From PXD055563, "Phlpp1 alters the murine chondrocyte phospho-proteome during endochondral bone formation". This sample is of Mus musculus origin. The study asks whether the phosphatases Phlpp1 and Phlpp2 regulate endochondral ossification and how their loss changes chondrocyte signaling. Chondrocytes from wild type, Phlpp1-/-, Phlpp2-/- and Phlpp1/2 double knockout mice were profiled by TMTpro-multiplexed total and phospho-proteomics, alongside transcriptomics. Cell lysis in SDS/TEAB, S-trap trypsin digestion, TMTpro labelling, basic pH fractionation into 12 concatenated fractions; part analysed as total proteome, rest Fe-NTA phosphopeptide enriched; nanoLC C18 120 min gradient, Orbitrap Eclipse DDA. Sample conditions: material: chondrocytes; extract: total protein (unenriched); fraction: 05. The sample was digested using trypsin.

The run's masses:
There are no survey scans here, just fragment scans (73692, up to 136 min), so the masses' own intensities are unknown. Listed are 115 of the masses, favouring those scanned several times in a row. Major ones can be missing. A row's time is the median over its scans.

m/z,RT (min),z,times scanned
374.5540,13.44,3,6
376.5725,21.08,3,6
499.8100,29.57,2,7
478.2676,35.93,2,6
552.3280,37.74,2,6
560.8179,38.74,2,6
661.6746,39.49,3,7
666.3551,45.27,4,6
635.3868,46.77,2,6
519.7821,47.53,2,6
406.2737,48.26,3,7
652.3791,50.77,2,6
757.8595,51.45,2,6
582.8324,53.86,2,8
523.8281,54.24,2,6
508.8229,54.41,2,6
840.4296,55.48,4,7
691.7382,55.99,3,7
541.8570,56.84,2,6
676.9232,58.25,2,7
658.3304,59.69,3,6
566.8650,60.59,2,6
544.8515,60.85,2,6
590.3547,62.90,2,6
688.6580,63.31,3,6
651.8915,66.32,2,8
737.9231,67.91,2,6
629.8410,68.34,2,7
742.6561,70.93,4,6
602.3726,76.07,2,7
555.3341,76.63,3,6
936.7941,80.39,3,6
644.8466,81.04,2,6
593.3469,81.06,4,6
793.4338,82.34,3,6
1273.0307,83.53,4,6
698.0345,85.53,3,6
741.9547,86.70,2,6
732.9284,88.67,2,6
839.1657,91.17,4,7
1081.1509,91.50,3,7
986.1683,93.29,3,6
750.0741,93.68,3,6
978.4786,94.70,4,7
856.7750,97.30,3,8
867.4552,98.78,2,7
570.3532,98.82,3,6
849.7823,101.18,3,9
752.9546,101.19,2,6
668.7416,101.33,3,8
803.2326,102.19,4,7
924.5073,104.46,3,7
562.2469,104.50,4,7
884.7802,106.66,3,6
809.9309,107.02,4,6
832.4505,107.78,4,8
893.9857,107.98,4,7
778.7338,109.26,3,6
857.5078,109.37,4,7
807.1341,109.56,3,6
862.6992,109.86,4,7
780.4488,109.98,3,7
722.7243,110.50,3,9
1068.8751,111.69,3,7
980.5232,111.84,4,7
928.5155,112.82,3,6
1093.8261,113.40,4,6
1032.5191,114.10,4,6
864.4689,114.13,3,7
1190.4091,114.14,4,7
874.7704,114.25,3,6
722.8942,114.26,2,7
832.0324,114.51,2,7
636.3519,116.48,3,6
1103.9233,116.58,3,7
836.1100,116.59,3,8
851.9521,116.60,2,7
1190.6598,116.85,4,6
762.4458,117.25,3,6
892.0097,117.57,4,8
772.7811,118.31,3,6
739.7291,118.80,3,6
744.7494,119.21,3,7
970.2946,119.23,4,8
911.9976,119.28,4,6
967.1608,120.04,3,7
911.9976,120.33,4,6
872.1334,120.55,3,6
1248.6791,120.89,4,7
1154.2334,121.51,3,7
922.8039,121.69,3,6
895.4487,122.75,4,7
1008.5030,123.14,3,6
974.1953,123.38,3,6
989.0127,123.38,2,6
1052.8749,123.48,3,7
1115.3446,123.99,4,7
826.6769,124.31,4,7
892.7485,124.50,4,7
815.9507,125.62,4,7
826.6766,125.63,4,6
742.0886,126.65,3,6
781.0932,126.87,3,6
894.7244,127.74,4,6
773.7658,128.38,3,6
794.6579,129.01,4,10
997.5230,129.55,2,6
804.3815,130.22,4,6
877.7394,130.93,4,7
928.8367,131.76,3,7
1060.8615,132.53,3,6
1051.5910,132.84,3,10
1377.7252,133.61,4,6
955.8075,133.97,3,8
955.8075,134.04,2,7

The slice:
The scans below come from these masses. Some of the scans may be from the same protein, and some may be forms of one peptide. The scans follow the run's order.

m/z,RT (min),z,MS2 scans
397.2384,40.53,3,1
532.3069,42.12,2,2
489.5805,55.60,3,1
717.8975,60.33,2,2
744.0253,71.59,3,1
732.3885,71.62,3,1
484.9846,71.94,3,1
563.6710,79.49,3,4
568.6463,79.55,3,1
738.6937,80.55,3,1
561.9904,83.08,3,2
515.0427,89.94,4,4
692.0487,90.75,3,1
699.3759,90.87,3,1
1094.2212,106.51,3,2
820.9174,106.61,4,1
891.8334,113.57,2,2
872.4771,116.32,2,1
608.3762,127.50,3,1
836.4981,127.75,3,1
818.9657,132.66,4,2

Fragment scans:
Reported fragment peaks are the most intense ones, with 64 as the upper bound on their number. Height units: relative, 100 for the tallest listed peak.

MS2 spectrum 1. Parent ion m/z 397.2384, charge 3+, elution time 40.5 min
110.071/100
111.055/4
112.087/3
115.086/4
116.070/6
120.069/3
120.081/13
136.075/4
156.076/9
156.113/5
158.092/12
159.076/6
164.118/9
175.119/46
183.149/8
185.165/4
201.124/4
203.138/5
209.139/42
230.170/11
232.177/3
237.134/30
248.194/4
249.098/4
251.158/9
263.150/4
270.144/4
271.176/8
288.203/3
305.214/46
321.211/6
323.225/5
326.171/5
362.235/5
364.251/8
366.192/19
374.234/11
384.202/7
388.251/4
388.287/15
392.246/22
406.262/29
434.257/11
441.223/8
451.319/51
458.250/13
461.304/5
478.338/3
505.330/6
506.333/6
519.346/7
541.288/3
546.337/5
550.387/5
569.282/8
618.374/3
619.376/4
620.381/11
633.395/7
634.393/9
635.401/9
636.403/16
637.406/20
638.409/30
Interpreted peaks: {"451.319": "y1 +K[TMTpro]", "550.387": "y2 +V", "237.134": "b2 +HV", "384.202": "b3 +F", "441.223": "b4 +G", "569.282": "b5 +Q", "366.192": "b3-H2O", "209.139": "a2", "541.288": "a5", "110.071": "immonium H", "120.081": "immonium F", "305.214": "intact tag"}
Proposed peptide: HVFGQAVK[TMTpro] - firm

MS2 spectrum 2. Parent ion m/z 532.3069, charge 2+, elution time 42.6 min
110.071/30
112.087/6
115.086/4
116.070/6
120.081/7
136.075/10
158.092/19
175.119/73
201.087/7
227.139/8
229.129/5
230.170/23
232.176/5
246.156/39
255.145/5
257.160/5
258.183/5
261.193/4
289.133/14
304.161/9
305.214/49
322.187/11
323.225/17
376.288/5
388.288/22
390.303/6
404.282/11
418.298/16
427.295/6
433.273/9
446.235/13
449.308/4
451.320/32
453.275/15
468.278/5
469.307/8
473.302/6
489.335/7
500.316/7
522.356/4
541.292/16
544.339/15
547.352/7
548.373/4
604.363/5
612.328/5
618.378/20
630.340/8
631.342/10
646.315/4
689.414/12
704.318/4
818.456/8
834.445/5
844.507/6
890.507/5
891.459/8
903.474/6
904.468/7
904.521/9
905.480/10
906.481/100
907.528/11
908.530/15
Interpreted peaks: {"175.119": "y1 +R", "246.156": "y2 +A", "446.235": "y4 +AE", "646.315": "y6 +AE", "418.298": "b1 +[TMTpro]-L", "489.335": "b2 +A", "618.378": "b3 +E", "689.414": "b4 +A", "818.456": "b5 +E", "158.092": "y1-NH3", "229.129": "y2-NH3", "390.303": "a1", "112.087": "immonium R-NH3", "305.214": "intact tag"}
Proposed peptide: [TMTpro]-LAEAEAR - good

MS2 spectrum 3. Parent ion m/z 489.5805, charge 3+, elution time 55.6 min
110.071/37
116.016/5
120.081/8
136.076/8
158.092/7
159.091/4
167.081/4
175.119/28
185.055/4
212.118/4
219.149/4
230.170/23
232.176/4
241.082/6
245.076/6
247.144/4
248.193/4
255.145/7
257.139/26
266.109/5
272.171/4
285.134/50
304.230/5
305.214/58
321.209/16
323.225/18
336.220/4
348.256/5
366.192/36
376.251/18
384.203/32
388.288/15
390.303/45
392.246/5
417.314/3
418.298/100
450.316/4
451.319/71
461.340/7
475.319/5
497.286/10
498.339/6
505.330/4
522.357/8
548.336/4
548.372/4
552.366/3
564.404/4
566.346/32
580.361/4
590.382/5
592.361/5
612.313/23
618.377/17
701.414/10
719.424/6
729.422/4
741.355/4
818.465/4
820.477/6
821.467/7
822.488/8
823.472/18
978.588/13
Interpreted peaks: {"451.319": "y1 +K[TMTpro]", "566.346": "y2 +D", "285.134": "b2 +HF", "384.203": "b3 +V", "497.286": "b4 +L", "612.313": "b5 +D", "741.355": "b6 +E", "548.336": "y2-H2O", "366.192": "b3-H2O", "257.139": "a2", "110.071": "immonium H", "120.081": "immonium F", "305.214": "intact tag"}
Proposed peptide: HFVLDEC[Carbamidomethyl]DK[TMTpro] - firm

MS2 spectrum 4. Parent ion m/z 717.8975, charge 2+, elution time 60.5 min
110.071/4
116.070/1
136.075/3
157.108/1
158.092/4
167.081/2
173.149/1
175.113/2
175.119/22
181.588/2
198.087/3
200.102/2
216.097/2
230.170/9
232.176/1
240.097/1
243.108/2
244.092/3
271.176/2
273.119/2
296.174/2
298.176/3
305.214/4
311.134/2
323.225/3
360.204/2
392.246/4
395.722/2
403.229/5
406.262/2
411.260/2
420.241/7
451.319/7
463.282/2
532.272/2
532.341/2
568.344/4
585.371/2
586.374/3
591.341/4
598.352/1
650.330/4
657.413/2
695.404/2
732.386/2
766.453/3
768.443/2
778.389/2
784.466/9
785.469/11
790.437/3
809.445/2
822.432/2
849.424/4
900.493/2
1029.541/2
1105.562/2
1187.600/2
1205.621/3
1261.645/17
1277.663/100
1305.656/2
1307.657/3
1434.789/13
Interpreted peaks: {"175.119": "y1 +R", "403.229": "y3 +LD", "532.272": "y4 +E", "392.246": "b1 +[TMTpro]-S", "463.282": "b2 +A", "591.341": "b3 +Q", "790.437": "b5 +QA", "157.108": "y1-H2O", "158.092": "y1-NH3", "273.119": "y2-NH3", "1434.789": "prec", "305.214": "intact tag"}
Proposed peptide: [TMTpro]-SAQQALELDR - good

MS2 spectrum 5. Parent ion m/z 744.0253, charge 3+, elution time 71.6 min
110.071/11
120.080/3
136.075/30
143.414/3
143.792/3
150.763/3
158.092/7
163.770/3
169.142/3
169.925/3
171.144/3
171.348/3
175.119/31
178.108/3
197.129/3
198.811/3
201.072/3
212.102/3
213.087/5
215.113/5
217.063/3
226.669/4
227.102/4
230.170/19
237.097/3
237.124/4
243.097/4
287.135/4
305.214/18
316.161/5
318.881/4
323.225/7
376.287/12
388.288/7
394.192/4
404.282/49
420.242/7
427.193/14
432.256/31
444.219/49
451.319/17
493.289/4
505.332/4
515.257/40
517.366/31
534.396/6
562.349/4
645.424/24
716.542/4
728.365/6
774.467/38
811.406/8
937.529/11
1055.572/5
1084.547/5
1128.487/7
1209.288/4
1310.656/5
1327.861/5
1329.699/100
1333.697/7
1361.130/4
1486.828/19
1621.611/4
Interpreted peaks: {"175.119": "y1 +R", "444.219": "y4 +PGD", "515.257": "y5 +A", "728.365": "y7 +NV", "404.282": "b1 +[TMTpro]-V", "517.366": "b2 +L", "645.424": "b3 +Q", "774.467": "b4 +E", "937.529": "b5 +Y", "158.092": "y1-NH3", "427.193": "y4-NH3", "811.406": "y8-CH4SO", "1128.487": "y11-CH4SO", "376.287": "a1", "136.075": "immonium Y", "305.214": "intact tag"}
Proposed peptide: [TMTpro]-VLQEYTSDDM[Oxidation]NVAPGDR - firm

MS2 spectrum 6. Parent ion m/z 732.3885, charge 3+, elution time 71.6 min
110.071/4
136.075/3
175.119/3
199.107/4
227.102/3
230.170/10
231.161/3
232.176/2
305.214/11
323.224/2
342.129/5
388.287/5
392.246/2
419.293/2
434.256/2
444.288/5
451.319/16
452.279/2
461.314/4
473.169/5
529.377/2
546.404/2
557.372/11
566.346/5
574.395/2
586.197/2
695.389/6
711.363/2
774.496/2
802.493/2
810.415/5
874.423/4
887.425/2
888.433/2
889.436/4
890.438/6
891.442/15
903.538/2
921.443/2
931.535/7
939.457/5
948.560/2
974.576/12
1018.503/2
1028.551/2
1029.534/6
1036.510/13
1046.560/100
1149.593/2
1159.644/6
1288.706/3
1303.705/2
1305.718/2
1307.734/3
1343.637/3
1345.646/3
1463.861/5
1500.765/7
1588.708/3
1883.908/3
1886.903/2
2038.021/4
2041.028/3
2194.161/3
Interpreted peaks: {"451.319": "y1 +K[TMTpro]", "566.346": "y2 +D", "695.389": "y3 +E", "810.415": "y4 +D", "939.457": "y5 +E", "1036.510": "y6 +P", "1149.593": "y7 +I", "461.314": "b1 +[TMTpro]-R", "231.161": "b1 2+", "574.395": "b2 +I", "802.493": "b4 +PM", "931.535": "b5 +E", "1046.560": "b6 +D", "1159.644": "b7 +I", "1500.765": "b10 +PED", "921.443": "y5-H2O", "1018.503": "y6-H2O", "557.372": "b2-NH3", "1028.551": "b6-H2O", "1029.534": "b6-NH3", "546.404": "a2", "774.496": "a4", "903.538": "a5", "199.107": "int PE-CO", "227.102": "int PE", "342.129": "int PED", "473.169": "int PMED", "586.197": "int PEDED", "305.214": "intact tag"}
Proposed peptide: [TMTpro]-RIPMEDIPEDEDK[TMTpro] - firm

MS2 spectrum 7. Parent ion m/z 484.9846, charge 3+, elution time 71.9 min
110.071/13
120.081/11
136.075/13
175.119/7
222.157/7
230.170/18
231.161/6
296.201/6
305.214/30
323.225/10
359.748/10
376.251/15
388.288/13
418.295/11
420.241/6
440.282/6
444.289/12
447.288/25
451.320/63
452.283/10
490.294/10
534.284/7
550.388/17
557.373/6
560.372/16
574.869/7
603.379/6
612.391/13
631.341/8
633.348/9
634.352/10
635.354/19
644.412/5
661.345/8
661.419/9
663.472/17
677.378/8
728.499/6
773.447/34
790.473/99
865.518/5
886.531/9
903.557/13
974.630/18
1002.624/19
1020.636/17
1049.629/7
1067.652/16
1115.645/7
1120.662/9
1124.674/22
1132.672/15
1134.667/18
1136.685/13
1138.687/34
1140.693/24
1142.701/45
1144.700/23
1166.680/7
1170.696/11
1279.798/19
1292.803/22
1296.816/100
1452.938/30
Interpreted peaks: {"451.320": "y1 +K[TMTpro]", "550.388": "y2 +V", "663.472": "y3 +L", "231.161": "b1 2+ +[TMTpro]-R", "790.473": "b4 +LTD", "903.557": "b5 +L", "452.283": "b5 2+", "1002.624": "b6 +V", "557.373": "b2-NH3", "773.447": "b4-NH3", "886.531": "b5-NH3", "974.630": "a6", "1452.938": "prec", "305.214": "intact tag"}
Proposed peptide: [TMTpro]-RLTDLVK[TMTpro] - firm

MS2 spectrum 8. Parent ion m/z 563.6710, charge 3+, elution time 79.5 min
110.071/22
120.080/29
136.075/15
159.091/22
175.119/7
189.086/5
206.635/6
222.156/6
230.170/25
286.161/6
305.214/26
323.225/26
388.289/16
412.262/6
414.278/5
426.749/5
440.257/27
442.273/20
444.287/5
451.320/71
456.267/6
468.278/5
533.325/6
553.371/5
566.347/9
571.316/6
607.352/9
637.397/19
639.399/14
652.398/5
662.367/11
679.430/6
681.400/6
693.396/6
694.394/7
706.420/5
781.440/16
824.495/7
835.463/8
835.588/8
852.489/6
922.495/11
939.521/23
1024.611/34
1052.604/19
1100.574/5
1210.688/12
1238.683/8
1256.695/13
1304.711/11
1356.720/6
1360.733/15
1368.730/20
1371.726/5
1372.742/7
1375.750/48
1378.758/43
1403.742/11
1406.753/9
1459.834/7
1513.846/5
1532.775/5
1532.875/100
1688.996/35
Interpreted peaks: {"451.320": "y1 +K[TMTpro]", "637.397": "y2 +W", "852.489": "b4", "426.749": "b4 2+", "939.521": "b5 +S", "1052.604": "b6 +L", "1238.683": "b7 +W", "1210.688": "y7-H2O", "607.352": "b2-NH3", "706.420": "b3-NH3", "835.463": "b4-NH3", "922.495": "b5-NH3", "824.495": "a4", "1024.611": "a6", "1688.996": "prec", "136.075": "immonium Y", "159.091": "immonium W", "305.214": "intact tag"}
Proposed peptide: [TMTpro]-RYVESLWK[TMTpro] - firm

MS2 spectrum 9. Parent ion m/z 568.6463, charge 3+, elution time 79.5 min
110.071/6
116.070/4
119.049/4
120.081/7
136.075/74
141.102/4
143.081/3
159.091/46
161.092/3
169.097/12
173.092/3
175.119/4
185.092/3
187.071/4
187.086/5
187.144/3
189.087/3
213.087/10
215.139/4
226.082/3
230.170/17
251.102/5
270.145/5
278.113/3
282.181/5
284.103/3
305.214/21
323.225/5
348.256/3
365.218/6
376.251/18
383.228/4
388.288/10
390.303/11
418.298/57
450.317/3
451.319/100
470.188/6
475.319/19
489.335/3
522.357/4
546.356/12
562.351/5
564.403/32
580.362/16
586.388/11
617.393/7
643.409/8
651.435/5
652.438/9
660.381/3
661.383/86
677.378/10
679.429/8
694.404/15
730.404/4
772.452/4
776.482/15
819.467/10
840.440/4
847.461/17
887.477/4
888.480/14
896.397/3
Interpreted peaks: {"451.319": "y1 +K[TMTpro]", "580.362": "y2 +E", "694.404": "y3 +N", "376.251": "b1 +[TMTpro]-A", "475.319": "b2 +V", "546.356": "b3 +A", "661.383": "b4 +D", "847.461": "b5 +W", "562.351": "y2-H2O", "677.378": "y3-NH3", "840.440": "y4-NH3", "348.256": "a1", "819.467": "a5", "187.071": "int AD", "278.113": "int YN", "136.075": "immonium Y", "159.091": "immonium W", "305.214": "intact tag"}
Proposed peptide: [TMTpro]-AVADWYNEK[TMTpro] - firm
Likely interfering peptide: [TMTpro]-IPAGEDYSLK[TMTpro]/3 at m/z 567.66, with y2 564.403, b3 586.388, b4 643.409, y3 651.435, b5 772.452, b6 887.477

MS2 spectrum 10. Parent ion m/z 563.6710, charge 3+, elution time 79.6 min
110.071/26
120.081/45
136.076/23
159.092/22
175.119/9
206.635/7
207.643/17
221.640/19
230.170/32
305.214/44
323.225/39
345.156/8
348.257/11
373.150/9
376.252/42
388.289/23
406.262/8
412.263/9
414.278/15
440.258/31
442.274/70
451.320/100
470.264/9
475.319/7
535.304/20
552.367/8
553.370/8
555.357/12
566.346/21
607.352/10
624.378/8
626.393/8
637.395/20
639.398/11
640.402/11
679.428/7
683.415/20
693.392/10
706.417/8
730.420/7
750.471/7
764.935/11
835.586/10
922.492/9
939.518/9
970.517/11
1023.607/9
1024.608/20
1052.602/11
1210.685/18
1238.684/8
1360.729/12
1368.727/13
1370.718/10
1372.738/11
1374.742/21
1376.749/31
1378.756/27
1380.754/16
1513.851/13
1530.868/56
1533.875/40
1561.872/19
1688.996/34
The same precursor as scan 8 and at about the same time. The peaks in common include scan 8's b5, b6, b7, y1 and y2.
Interpreted peaks: {"451.320": "y1 +K[TMTpro]", "637.395": "y2 +W", "624.378": "b2 +[TMTpro]-RY", "939.518": "b5 +VES", "470.264": "b5 2+", "1052.602": "b6 +L", "1238.684": "b7 +W", "1210.685": "y7-H2O", "607.352": "b2-NH3", "706.417": "b3-NH3", "922.492": "b5-NH3", "1024.608": "a6", "1688.996": "prec", "136.076": "immonium Y", "159.092": "immonium W", "305.214": "intact tag"}
Proposed peptide: [TMTpro]-RYVESLWK[TMTpro] - firm

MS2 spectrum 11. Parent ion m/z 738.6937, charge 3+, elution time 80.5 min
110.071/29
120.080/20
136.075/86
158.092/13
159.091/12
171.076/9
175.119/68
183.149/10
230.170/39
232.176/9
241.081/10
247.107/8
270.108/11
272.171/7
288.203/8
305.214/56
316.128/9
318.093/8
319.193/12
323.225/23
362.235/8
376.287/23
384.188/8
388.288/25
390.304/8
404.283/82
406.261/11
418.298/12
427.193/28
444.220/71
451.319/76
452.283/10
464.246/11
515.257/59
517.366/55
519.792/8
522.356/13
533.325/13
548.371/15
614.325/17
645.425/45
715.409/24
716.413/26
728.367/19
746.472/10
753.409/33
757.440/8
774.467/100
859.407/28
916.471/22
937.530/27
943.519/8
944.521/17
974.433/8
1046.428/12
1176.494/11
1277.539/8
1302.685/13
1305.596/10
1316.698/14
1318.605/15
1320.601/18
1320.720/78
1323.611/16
Relative to scan 5, this peptide measures about 15.99 Da lighter. The peaks in common include that scan's b2, b3, b4, b5, y1, y4, y5 and y7.
Interpreted peaks: {"175.119": "y1 +R", "444.220": "y4 +PGD", "515.257": "y5 +A", "614.325": "y6 +V", "728.367": "y7 +N", "859.407": "y8 +M", "974.433": "y9 +D", "1176.494": "y11 +SD", "1277.539": "y12 +T", "404.283": "b1 +[TMTpro]-V", "517.366": "b2 +L", "645.425": "b3 +Q", "774.467": "b4 +E", "937.530": "b5 +Y", "158.092": "y1-NH3", "427.193": "y4-NH3", "757.440": "b4-NH3", "376.287": "a1", "746.472": "a4", "270.108": "int PGD", "318.093": "int SDD", "136.075": "immonium Y", "305.214": "intact tag"}
Proposed peptide: [TMTpro]-VLQEYTSDDMNVAPGDR - firm

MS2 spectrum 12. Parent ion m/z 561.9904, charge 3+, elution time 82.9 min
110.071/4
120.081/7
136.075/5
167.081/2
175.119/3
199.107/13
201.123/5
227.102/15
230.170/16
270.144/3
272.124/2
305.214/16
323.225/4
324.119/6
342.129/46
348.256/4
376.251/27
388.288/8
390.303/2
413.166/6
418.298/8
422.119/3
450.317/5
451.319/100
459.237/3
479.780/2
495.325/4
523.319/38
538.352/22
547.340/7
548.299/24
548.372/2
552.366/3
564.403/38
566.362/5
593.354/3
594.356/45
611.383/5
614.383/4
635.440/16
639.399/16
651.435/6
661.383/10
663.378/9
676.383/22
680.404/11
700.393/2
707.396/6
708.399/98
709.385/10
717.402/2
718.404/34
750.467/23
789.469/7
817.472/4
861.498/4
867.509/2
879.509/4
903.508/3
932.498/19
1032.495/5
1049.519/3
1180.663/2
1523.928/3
Interpreted peaks: {"451.319": "y1 +K[TMTpro]", "564.403": "y2 +L", "635.440": "y3 +A", "750.467": "y4 +D", "879.509": "y5 +E", "376.251": "b1 +[TMTpro]-A", "523.319": "b2 +F", "594.356": "b3 +A", "708.399": "b4 +N", "1049.519": "b7 +PED", "861.498": "y5-H2O", "479.780": "y6-H2O 2+", "1032.495": "b7-NH3", "348.256": "a1", "495.325": "a2", "566.362": "a3", "680.404": "a4", "199.107": "int PE-CO", "227.102": "int PE", "324.119": "int PED-H2O", "342.129": "int PED", "413.166": "int PEDA", "120.081": "immonium F", "305.214": "intact tag"}
Proposed peptide: [TMTpro]-AFANPEDALK[TMTpro] - firm
Likely interfering peptide: [TMTpro]-IEELNQSLK[TMTpro]/3 at m/z 561.34, with b2 547.340, y3 651.435, b3 676.383, b4 789.469, b5 903.508

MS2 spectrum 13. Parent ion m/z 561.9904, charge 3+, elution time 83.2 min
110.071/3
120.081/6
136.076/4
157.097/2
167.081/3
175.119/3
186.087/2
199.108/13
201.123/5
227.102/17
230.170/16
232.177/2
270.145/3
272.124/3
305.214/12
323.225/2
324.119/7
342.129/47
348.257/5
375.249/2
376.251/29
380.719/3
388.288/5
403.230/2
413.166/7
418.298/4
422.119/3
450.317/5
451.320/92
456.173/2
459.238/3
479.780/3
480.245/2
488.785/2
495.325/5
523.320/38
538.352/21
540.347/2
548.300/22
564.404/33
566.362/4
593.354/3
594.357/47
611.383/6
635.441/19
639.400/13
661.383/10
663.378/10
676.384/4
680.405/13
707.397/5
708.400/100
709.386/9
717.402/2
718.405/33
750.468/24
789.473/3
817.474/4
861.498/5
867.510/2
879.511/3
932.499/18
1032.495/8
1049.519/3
Same precursor as scan 12 and at about the same time. Recurring here: that scan's b3, b4, b7, y1, y2, y3, y4 and y5.
Interpreted peaks: {"451.320": "y1 +K[TMTpro]", "564.404": "y2 +L", "635.441": "y3 +A", "750.468": "y4 +D", "879.511": "y5 +E", "488.785": "y6 2+ +P", "376.251": "b1 +[TMTpro]-A", "523.320": "b2 +F", "594.357": "b3 +A", "708.400": "b4 +N", "1049.519": "b7 +PED", "861.498": "y5-H2O", "479.780": "y6-H2O 2+", "1032.495": "b7-NH3", "348.257": "a1", "495.325": "a2", "566.362": "a3", "680.405": "a4", "186.087": "int AN", "199.108": "int PE-CO", "227.102": "int PE", "324.119": "int PED-H2O", "342.129": "int PED", "413.166": "int PEDA", "456.173": "int NPED", "120.081": "immonium F", "305.214": "intact tag"}
Proposed peptide: [TMTpro]-AFANPEDALK[TMTpro] - firm

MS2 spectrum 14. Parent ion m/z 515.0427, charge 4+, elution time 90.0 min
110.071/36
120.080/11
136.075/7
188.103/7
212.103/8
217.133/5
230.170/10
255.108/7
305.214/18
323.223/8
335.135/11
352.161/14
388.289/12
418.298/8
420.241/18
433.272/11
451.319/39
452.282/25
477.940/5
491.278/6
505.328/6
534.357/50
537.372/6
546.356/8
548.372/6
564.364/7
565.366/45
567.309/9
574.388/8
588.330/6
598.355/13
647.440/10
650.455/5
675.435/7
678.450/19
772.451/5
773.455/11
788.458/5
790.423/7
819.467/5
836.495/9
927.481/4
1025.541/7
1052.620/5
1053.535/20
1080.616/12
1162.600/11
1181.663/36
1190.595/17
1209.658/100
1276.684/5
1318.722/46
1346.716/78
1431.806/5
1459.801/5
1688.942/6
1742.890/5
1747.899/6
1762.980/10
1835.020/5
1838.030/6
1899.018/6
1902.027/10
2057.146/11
Interpreted peaks: {"451.319": "y1 +K[TMTpro]", "598.355": "y2 +M[Oxidation]", "819.467": "y10 2+", "420.241": "b1 +[TMTpro]-D", "567.309": "b2 +F", "836.495": "b4 +LR", "1080.616": "b6 +PF", "1209.658": "b7 +E", "1346.716": "b8 +H", "1459.801": "b9 +I", "534.357": "y2-CH4SO", "647.440": "y3-CH4SO", "1052.620": "a6", "1181.663": "a7", "1318.722": "a8", "1431.806": "a9", "2057.146": "prec", "110.071": "immonium H", "120.080": "immonium F", "305.214": "intact tag"}
Proposed peptide: [TMTpro]-DFLRPFEHIM[Oxidation]K[TMTpro] - firm

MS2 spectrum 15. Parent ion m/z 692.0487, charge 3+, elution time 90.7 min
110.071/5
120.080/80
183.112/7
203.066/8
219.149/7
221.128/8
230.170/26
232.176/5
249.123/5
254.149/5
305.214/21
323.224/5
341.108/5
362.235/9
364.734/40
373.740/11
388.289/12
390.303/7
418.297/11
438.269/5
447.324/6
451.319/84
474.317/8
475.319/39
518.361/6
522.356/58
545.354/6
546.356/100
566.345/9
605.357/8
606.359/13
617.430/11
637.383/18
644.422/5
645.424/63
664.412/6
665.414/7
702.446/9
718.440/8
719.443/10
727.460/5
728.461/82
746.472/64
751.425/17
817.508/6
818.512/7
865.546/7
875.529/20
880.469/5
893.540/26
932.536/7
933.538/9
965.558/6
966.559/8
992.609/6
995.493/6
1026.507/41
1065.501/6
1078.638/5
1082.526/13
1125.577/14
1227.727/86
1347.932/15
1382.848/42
Interpreted peaks: {"451.319": "y1 +K[TMTpro]", "522.356": "y2 +A", "637.383": "y3 +D", "751.425": "y4 +N", "880.469": "y5 +E", "995.493": "y6 +D", "1082.526": "y7 +S", "362.235": "b1 +[TMTpro]-G", "475.319": "b2 +L", "546.356": "b3 +A", "645.424": "b4 +V", "746.472": "b5 +T", "893.540": "b6 +F", "992.609": "b7 +V", "1065.501": "y7-NH3", "728.461": "b5-H2O", "875.529": "b6-H2O", "447.324": "a2", "518.361": "a3", "617.430": "a4", "865.546": "a6", "203.066": "int SD", "221.128": "int TF-CO", "249.123": "int TF", "120.080": "immonium F", "305.214": "intact tag"}
Proposed peptide: [TMTpro]-GLAVTFVSDENDAK[TMTpro] - firm
Likely interfering peptide: [TMTpro]-LGMIVDK[TMTpro]/2 at m/z 692.43, with y2 566.345, b3 606.359, y3 665.414, b4 719.443, b5 818.512, b6 933.538, y6 966.559

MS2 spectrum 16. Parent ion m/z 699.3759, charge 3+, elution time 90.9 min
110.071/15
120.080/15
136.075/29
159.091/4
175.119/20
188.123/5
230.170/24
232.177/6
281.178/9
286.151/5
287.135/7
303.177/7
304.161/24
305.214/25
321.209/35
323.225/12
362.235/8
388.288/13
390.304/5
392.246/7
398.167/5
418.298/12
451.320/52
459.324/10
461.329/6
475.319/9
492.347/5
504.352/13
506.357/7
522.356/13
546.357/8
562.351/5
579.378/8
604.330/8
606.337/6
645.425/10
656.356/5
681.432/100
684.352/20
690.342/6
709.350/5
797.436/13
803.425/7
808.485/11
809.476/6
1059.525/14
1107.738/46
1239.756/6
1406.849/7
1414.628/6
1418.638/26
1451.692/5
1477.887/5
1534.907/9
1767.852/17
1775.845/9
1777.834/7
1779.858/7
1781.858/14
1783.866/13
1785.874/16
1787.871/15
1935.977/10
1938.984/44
Interpreted peaks: {"451.320": "y1 +K[TMTpro]", "522.356": "y2 +A", "1451.692": "y10", "362.235": "b1 +[TMTpro]-G", "475.319": "b2 +L", "546.357": "b3 +A", "645.425": "b4 +V", "120.080": "immonium F", "305.214": "intact tag"}
Proposed peptide: [TMTpro]-GLAVTFVSDENDAK[TMTpro] + a sodium ion in place of a proton (+21.982 Da) (site open) - tentative

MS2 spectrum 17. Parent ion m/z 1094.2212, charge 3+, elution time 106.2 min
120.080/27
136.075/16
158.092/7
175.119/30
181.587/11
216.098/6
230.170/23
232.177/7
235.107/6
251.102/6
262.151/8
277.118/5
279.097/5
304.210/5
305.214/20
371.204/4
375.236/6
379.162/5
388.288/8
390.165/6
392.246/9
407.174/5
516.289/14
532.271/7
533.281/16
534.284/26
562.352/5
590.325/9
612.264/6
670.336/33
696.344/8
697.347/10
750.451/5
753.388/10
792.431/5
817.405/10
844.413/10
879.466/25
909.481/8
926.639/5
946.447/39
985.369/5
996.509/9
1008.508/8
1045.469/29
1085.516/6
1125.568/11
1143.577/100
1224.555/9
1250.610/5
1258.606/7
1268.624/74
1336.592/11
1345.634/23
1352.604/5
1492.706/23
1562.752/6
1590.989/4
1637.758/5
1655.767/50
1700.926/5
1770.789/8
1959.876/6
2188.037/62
Interpreted peaks: {"175.119": "y1 +R", "516.289": "y5", "792.431": "y7 +YI", "879.466": "y8 +S", "1008.508": "y9 +E", "1268.624": "y11 +PY", "1700.926": "y12 +K[TMTpro]", "392.246": "b1 +[TMTpro]-S", "670.336": "b3 +YD", "817.405": "b4 +F", "946.447": "b5 +E", "1224.555": "b7 +FM", "1352.604": "b8 +Q", "158.092": "y1-NH3", "371.204": "y3-NH3", "1250.610": "y11-H2O", "390.165": "int PYE", "407.174": "int FMQ", "120.080": "immonium F", "136.075": "immonium Y", "305.214": "intact tag"}
Proposed peptide: [TMTpro]-SYDFEFMQVEK[TMTpro]PYESYIGANVR - firm

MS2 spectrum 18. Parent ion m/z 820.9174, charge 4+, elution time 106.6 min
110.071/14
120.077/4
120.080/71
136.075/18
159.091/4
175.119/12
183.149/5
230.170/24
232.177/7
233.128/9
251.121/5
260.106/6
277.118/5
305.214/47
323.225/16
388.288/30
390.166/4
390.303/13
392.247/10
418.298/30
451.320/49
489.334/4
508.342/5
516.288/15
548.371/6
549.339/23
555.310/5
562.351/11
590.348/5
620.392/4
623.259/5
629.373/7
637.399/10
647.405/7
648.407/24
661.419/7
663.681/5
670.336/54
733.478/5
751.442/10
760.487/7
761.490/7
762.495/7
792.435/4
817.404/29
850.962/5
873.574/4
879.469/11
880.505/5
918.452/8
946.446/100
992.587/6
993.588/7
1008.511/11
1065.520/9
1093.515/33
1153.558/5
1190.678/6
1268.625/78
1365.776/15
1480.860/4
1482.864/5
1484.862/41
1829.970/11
The same neutral mass as scan 17, in a different charge state and at about the same time. Shared peaks include scan 17's b4, b5, y1, y5, y7, y8, y9 and y11.
Interpreted peaks: {"175.119": "y1 +R", "516.288": "y5", "629.373": "y6 +I", "792.435": "y7 +Y", "879.469": "y8 +S", "1008.511": "y9 +E", "1268.625": "y11 +PY", "850.962": "y12 2+ +K[TMTpro]", "1829.970": "y13 +E", "392.247": "b1 +[TMTpro]-S", "555.310": "b2 +Y", "670.336": "b3 +D", "817.404": "b4 +F", "946.446": "b5 +E", "1093.515": "b6 +F", "1153.558": "y10-H2O", "918.452": "a5", "1065.520": "a6", "260.106": "int MQ", "277.118": "int FE", "390.166": "int PYE", "562.351": "int EK[TMTpro]", "661.419": "int VEK[TMTpro]", "120.080": "immonium F", "136.075": "immonium Y", "305.214": "intact tag"}
Proposed peptide: [TMTpro]-SYDFEFMQVEK[TMTpro]PYESYIGANVR - firm

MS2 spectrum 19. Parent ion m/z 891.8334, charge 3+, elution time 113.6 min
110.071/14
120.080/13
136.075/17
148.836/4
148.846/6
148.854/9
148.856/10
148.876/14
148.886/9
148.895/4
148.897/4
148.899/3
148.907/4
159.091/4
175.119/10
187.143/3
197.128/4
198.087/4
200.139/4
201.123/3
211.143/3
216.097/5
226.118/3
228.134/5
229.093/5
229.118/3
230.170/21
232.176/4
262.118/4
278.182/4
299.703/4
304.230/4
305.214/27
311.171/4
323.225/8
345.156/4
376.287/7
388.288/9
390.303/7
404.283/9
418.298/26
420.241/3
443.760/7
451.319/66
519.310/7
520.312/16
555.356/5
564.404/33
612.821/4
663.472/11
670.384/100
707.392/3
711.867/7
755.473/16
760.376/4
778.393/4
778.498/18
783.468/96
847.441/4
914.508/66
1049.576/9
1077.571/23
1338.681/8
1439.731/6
Interpreted peaks: {"451.319": "y1 +K[TMTpro]", "564.404": "y2 +I", "663.472": "y3 +V", "778.498": "y4 +D", "418.298": "b1 +[TMTpro]-L", "555.356": "b2 +H", "278.182": "b2 2+", "670.384": "b3 +D", "783.468": "b4 +L", "914.508": "b5 +M", "1077.571": "b6 +Y", "612.821": "b7 2+ +F", "1338.681": "b8 +N", "1439.731": "b9 +T", "390.303": "a1", "755.473": "a4", "1049.576": "a6", "198.087": "int NT-H2O", "200.139": "int LN-CO", "201.123": "int DL-CO", "216.097": "int NT", "228.134": "int LN", "229.093": "int NN", "229.118": "int DL", "262.118": "int FN", "110.071": "immonium H", "120.080": "immonium F", "136.075": "immonium Y", "305.214": "intact tag"}
Proposed peptide: [TMTpro]-LHDLMYFNTLNNIDVIK[TMTpro] selected as M+2 - firm

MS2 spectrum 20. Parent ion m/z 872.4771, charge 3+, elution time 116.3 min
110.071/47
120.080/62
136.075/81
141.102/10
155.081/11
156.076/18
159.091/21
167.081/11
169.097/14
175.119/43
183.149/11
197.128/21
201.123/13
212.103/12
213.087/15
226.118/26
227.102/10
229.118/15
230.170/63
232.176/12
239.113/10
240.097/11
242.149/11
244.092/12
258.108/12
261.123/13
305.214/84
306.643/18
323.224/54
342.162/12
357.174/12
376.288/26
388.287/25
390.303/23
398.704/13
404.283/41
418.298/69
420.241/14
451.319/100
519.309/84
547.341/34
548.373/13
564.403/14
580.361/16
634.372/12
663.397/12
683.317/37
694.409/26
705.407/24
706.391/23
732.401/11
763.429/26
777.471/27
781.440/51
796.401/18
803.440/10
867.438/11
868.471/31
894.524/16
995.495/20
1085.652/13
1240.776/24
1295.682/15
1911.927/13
Interpreted peaks: {"175.119": "y1 +R", "777.471": "y7", "1295.682": "y11", "683.317": "b3 +[TMTpro]-C[Carbamidomethyl]M[Oxidation]A", "796.401": "b4 +L", "867.438": "b5 +A", "995.495": "b6 +Q", "663.397": "y6-NH3", "732.401": "b4-CH4SO", "803.440": "b5-CH4SO", "110.071": "immonium H", "120.080": "immonium F", "305.214": "intact tag"}
Proposed peptide: [TMTpro]-C[Carbamidomethyl]M[Oxidation]ALAQLLVEQNFPAIAIHR - good

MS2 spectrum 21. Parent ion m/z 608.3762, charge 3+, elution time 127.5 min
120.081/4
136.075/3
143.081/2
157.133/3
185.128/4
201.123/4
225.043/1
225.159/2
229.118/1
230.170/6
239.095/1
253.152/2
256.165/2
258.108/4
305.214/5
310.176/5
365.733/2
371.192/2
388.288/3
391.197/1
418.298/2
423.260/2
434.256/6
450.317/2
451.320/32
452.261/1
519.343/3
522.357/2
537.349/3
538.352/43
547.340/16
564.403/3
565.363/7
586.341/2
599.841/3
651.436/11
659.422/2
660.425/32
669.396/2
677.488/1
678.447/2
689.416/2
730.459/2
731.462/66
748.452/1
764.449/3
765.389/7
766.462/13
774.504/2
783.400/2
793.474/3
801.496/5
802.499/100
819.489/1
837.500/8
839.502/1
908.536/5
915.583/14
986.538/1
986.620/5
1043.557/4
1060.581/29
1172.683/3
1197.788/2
Interpreted peaks: {"451.320": "y1 +K[TMTpro]", "538.352": "y2 +S", "651.436": "y3 +L", "766.462": "y4 +D", "837.500": "y5 +A", "908.536": "y6 +A", "434.256": "b1 +[TMTpro]-E", "547.340": "b2 +I", "660.425": "b3 +L", "731.462": "b4 +A", "802.499": "b5 +A", "915.583": "b6 +I", "986.620": "b7 +A", "1172.683": "b9 +AD", "748.452": "y4-H2O", "819.489": "y5-H2O", "519.343": "a2", "774.504": "a5", "143.081": "int AA", "157.133": "int LA-CO", "185.128": "int LA", "201.123": "int LS", "229.118": "int DL", "256.165": "int LAA", "258.108": "int AAD", "371.192": "int IAAD", "305.214": "intact tag"}
Proposed peptide: [TMTpro]-EILAAIAADLSK[TMTpro] - firm

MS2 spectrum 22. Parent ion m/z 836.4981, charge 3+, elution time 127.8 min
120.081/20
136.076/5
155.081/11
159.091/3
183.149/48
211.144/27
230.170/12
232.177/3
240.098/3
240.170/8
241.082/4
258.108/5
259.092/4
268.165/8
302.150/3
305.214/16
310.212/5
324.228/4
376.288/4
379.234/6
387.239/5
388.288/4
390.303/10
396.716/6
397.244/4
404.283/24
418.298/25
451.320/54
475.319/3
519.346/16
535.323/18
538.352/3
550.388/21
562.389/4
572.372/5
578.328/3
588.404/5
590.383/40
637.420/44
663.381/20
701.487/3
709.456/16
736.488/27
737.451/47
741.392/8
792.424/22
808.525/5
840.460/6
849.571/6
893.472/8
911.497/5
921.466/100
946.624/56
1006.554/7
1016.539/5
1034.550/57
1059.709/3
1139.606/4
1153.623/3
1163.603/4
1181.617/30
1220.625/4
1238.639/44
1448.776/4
Interpreted peaks: {"451.320": "y1 +K[TMTpro]", "550.388": "y2 +V", "637.420": "y3 +S", "736.488": "y4 +V", "849.571": "y5 +I", "946.624": "y6 +P", "1059.709": "y7 +L", "404.283": "b1 +[TMTpro]-V", "535.323": "b2 +M", "663.381": "b3 +Q", "792.424": "b4 +E", "921.466": "b5 +E", "1034.550": "b6 +I", "1181.617": "b7 +F", "1238.639": "b8 +G", "1448.776": "b10 +PI", "1016.539": "b6-H2O", "1163.603": "b7-H2O", "1220.625": "b8-H2O", "376.288": "a1", "893.472": "a5", "1006.554": "a6", "1153.623": "a7", "155.081": "int GP", "183.149": "int PI-CO", "211.144": "int PI", "240.098": "int QE-H2O", "241.082": "int EE-H2O", "258.108": "int QE", "259.092": "int EE", "268.165": "int GPI", "302.150": "int FGP", "310.212": "int PIV", "324.228": "int PIL", "397.244": "int PIVS", "120.081": "immonium F", "305.214": "intact tag"}
Proposed peptide: [TMTpro]-VMQEEIFGPILPIVSVK[TMTpro] - firm

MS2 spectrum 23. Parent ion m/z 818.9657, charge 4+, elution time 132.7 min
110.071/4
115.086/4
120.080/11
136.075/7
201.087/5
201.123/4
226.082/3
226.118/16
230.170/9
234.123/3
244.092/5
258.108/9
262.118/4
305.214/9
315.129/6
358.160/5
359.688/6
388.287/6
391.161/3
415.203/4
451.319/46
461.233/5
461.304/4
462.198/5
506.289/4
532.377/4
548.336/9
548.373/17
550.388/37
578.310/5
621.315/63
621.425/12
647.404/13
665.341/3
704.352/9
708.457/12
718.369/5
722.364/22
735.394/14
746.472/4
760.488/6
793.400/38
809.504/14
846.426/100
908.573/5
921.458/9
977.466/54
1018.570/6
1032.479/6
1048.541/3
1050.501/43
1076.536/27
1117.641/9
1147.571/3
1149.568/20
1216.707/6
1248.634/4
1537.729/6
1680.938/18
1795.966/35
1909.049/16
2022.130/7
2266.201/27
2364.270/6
Interpreted peaks: {"451.319": "y1 +K[TMTpro]", "550.388": "y2 +V", "621.425": "y3 +A", "708.457": "y4 +S", "809.504": "y5 +T", "908.573": "y6 +V", "578.310": "b3 +[TMTpro]-GTD", "665.341": "b4 +S", "722.364": "b5 +G", "793.400": "b6 +A", "921.458": "b7 +Q", "1050.501": "b8 +E", "1149.568": "b9 +V", "1248.634": "b10 +V", "1680.938": "b11 +K[TMTpro]", "1795.966": "b12 +D", "1909.049": "b13 +I", "2022.130": "b14 +L", "2266.201": "b16 +ED", "532.377": "y2-H2O", "704.352": "b5-H2O", "201.123": "int VT", "258.108": "int QE", "358.160": "int LED", "548.336": "int K[TMTpro]D", "647.404": "int VK[TMTpro]D", "746.472": "int VVK[TMTpro]D", "760.488": "int EVVK[TMTpro]", "305.214": "intact tag"}
Proposed peptide: [TMTpro]-GTDSGAQEVVK[TMTpro]DILEDVVTSAVK[TMTpro] - firm

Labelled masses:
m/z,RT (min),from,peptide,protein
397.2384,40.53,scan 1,HVFGQAVK[TMTpro],Coro1c
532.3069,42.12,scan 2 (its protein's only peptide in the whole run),[TMTpro]-LAEAEAR,Ltbp2 (or a close relative) (rests on one peptide)
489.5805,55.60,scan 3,HFVLDEC[Carbamidomethyl]DK[TMTpro],Ddx39a
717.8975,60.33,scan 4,[TMTpro]-SAQQALELDR,Sart3
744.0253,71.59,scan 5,[TMTpro]-VLQEYTSDDM[Oxidation]NVAPGDR,Arfgef2
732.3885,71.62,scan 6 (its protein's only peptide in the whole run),[TMTpro]-RIPMEDIPEDEDK[TMTpro],Agpat4 (rests on one peptide)
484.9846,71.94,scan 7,[TMTpro]-RLTDLVK[TMTpro],Vps26a
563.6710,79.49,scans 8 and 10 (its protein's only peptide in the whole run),[TMTpro]-RYVESLWK[TMTpro],Pla2g4a (rests on one peptide)
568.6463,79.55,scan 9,[TMTpro]-AVADWYNEK[TMTpro],RO60
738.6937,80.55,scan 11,[TMTpro]-VLQEYTSDDMNVAPGDR,Arfgef2
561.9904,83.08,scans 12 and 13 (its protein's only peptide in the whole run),[TMTpro]-AFANPEDALK[TMTpro],Ptges (rests on one peptide)
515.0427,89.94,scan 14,[TMTpro]-DFLRPFEHIM[Oxidation]K[TMTpro],Arfgef2 (or a close relative)
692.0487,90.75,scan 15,[TMTpro]-GLAVTFVSDENDAK[TMTpro],Ddx39a
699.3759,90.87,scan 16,"[TMTpro]-GLAVTFVSDENDAK[TMTpro] and a sodium ion in place of a proton (+21.982 Da), position not fixed by the fragments (only a guess)","Ddx39a, if the peptide is right"
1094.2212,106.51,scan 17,[TMTpro]-SYDFEFMQVEK[TMTpro]PYESYIGANVR,Vps26a
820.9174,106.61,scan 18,[TMTpro]-SYDFEFMQVEK[TMTpro]PYESYIGANVR,Vps26a
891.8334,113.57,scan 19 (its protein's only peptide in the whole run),[TMTpro]-LHDLMYFNTLNNIDVIK[TMTpro] selected as M+2,Pla2g4a (rests on one peptide)
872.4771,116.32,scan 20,[TMTpro]-C[Carbamidomethyl]M[Oxidation]ALAQLLVEQNFPAIAIHR,Ddx39a
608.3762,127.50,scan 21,[TMTpro]-EILAAIAADLSK[TMTpro],Aldh3a2
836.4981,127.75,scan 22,[TMTpro]-VMQEEIFGPILPIVSVK[TMTpro],Aldh3a2
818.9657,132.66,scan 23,[TMTpro]-GTDSGAQEVVK[TMTpro]DILEDVVTSAVK[TMTpro],Arfgef2

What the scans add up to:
- Scans 3, 15 and 20: 3 peptides of ATP-dependent RNA helicase DDX39A (Ddx39a, Q8VDW0). These scans cover residues 191-199, 299-318 and 384-397 of its 427 residues. Scan 16 may belong here too.
- Scans 5, 11, 14 and 23: 3 peptides of Brefeldin A-inhibited guanine nucleotide-exchange protein 2 (Arfgef2, A2A5R2). These scans cover residues 287-309, 1189-1199 and 1314-1330 of its 1792 residues. 1 of the peptides could also come from a close relative.
- Scans 7, 17 and 18: 2 peptides of Vacuolar protein sorting-associated protein 26A (Vps26a, P40336). These scans cover residues 106-127 and 139-145 of its 327 residues.
- Scans 8, 10 and 19: 2 peptides of Cytosolic phospholipase A2 (Pla2g4a, P47713). These scans cover residues 274-281 and 692-708 of its 748 residues.
- Scans 21 and 22: 2 peptides of Aldehyde dehydrogenase family 3 member A2 (Aldh3a2, P47740). These scans cover residues 40-51 and 327-343 of its 484 residues.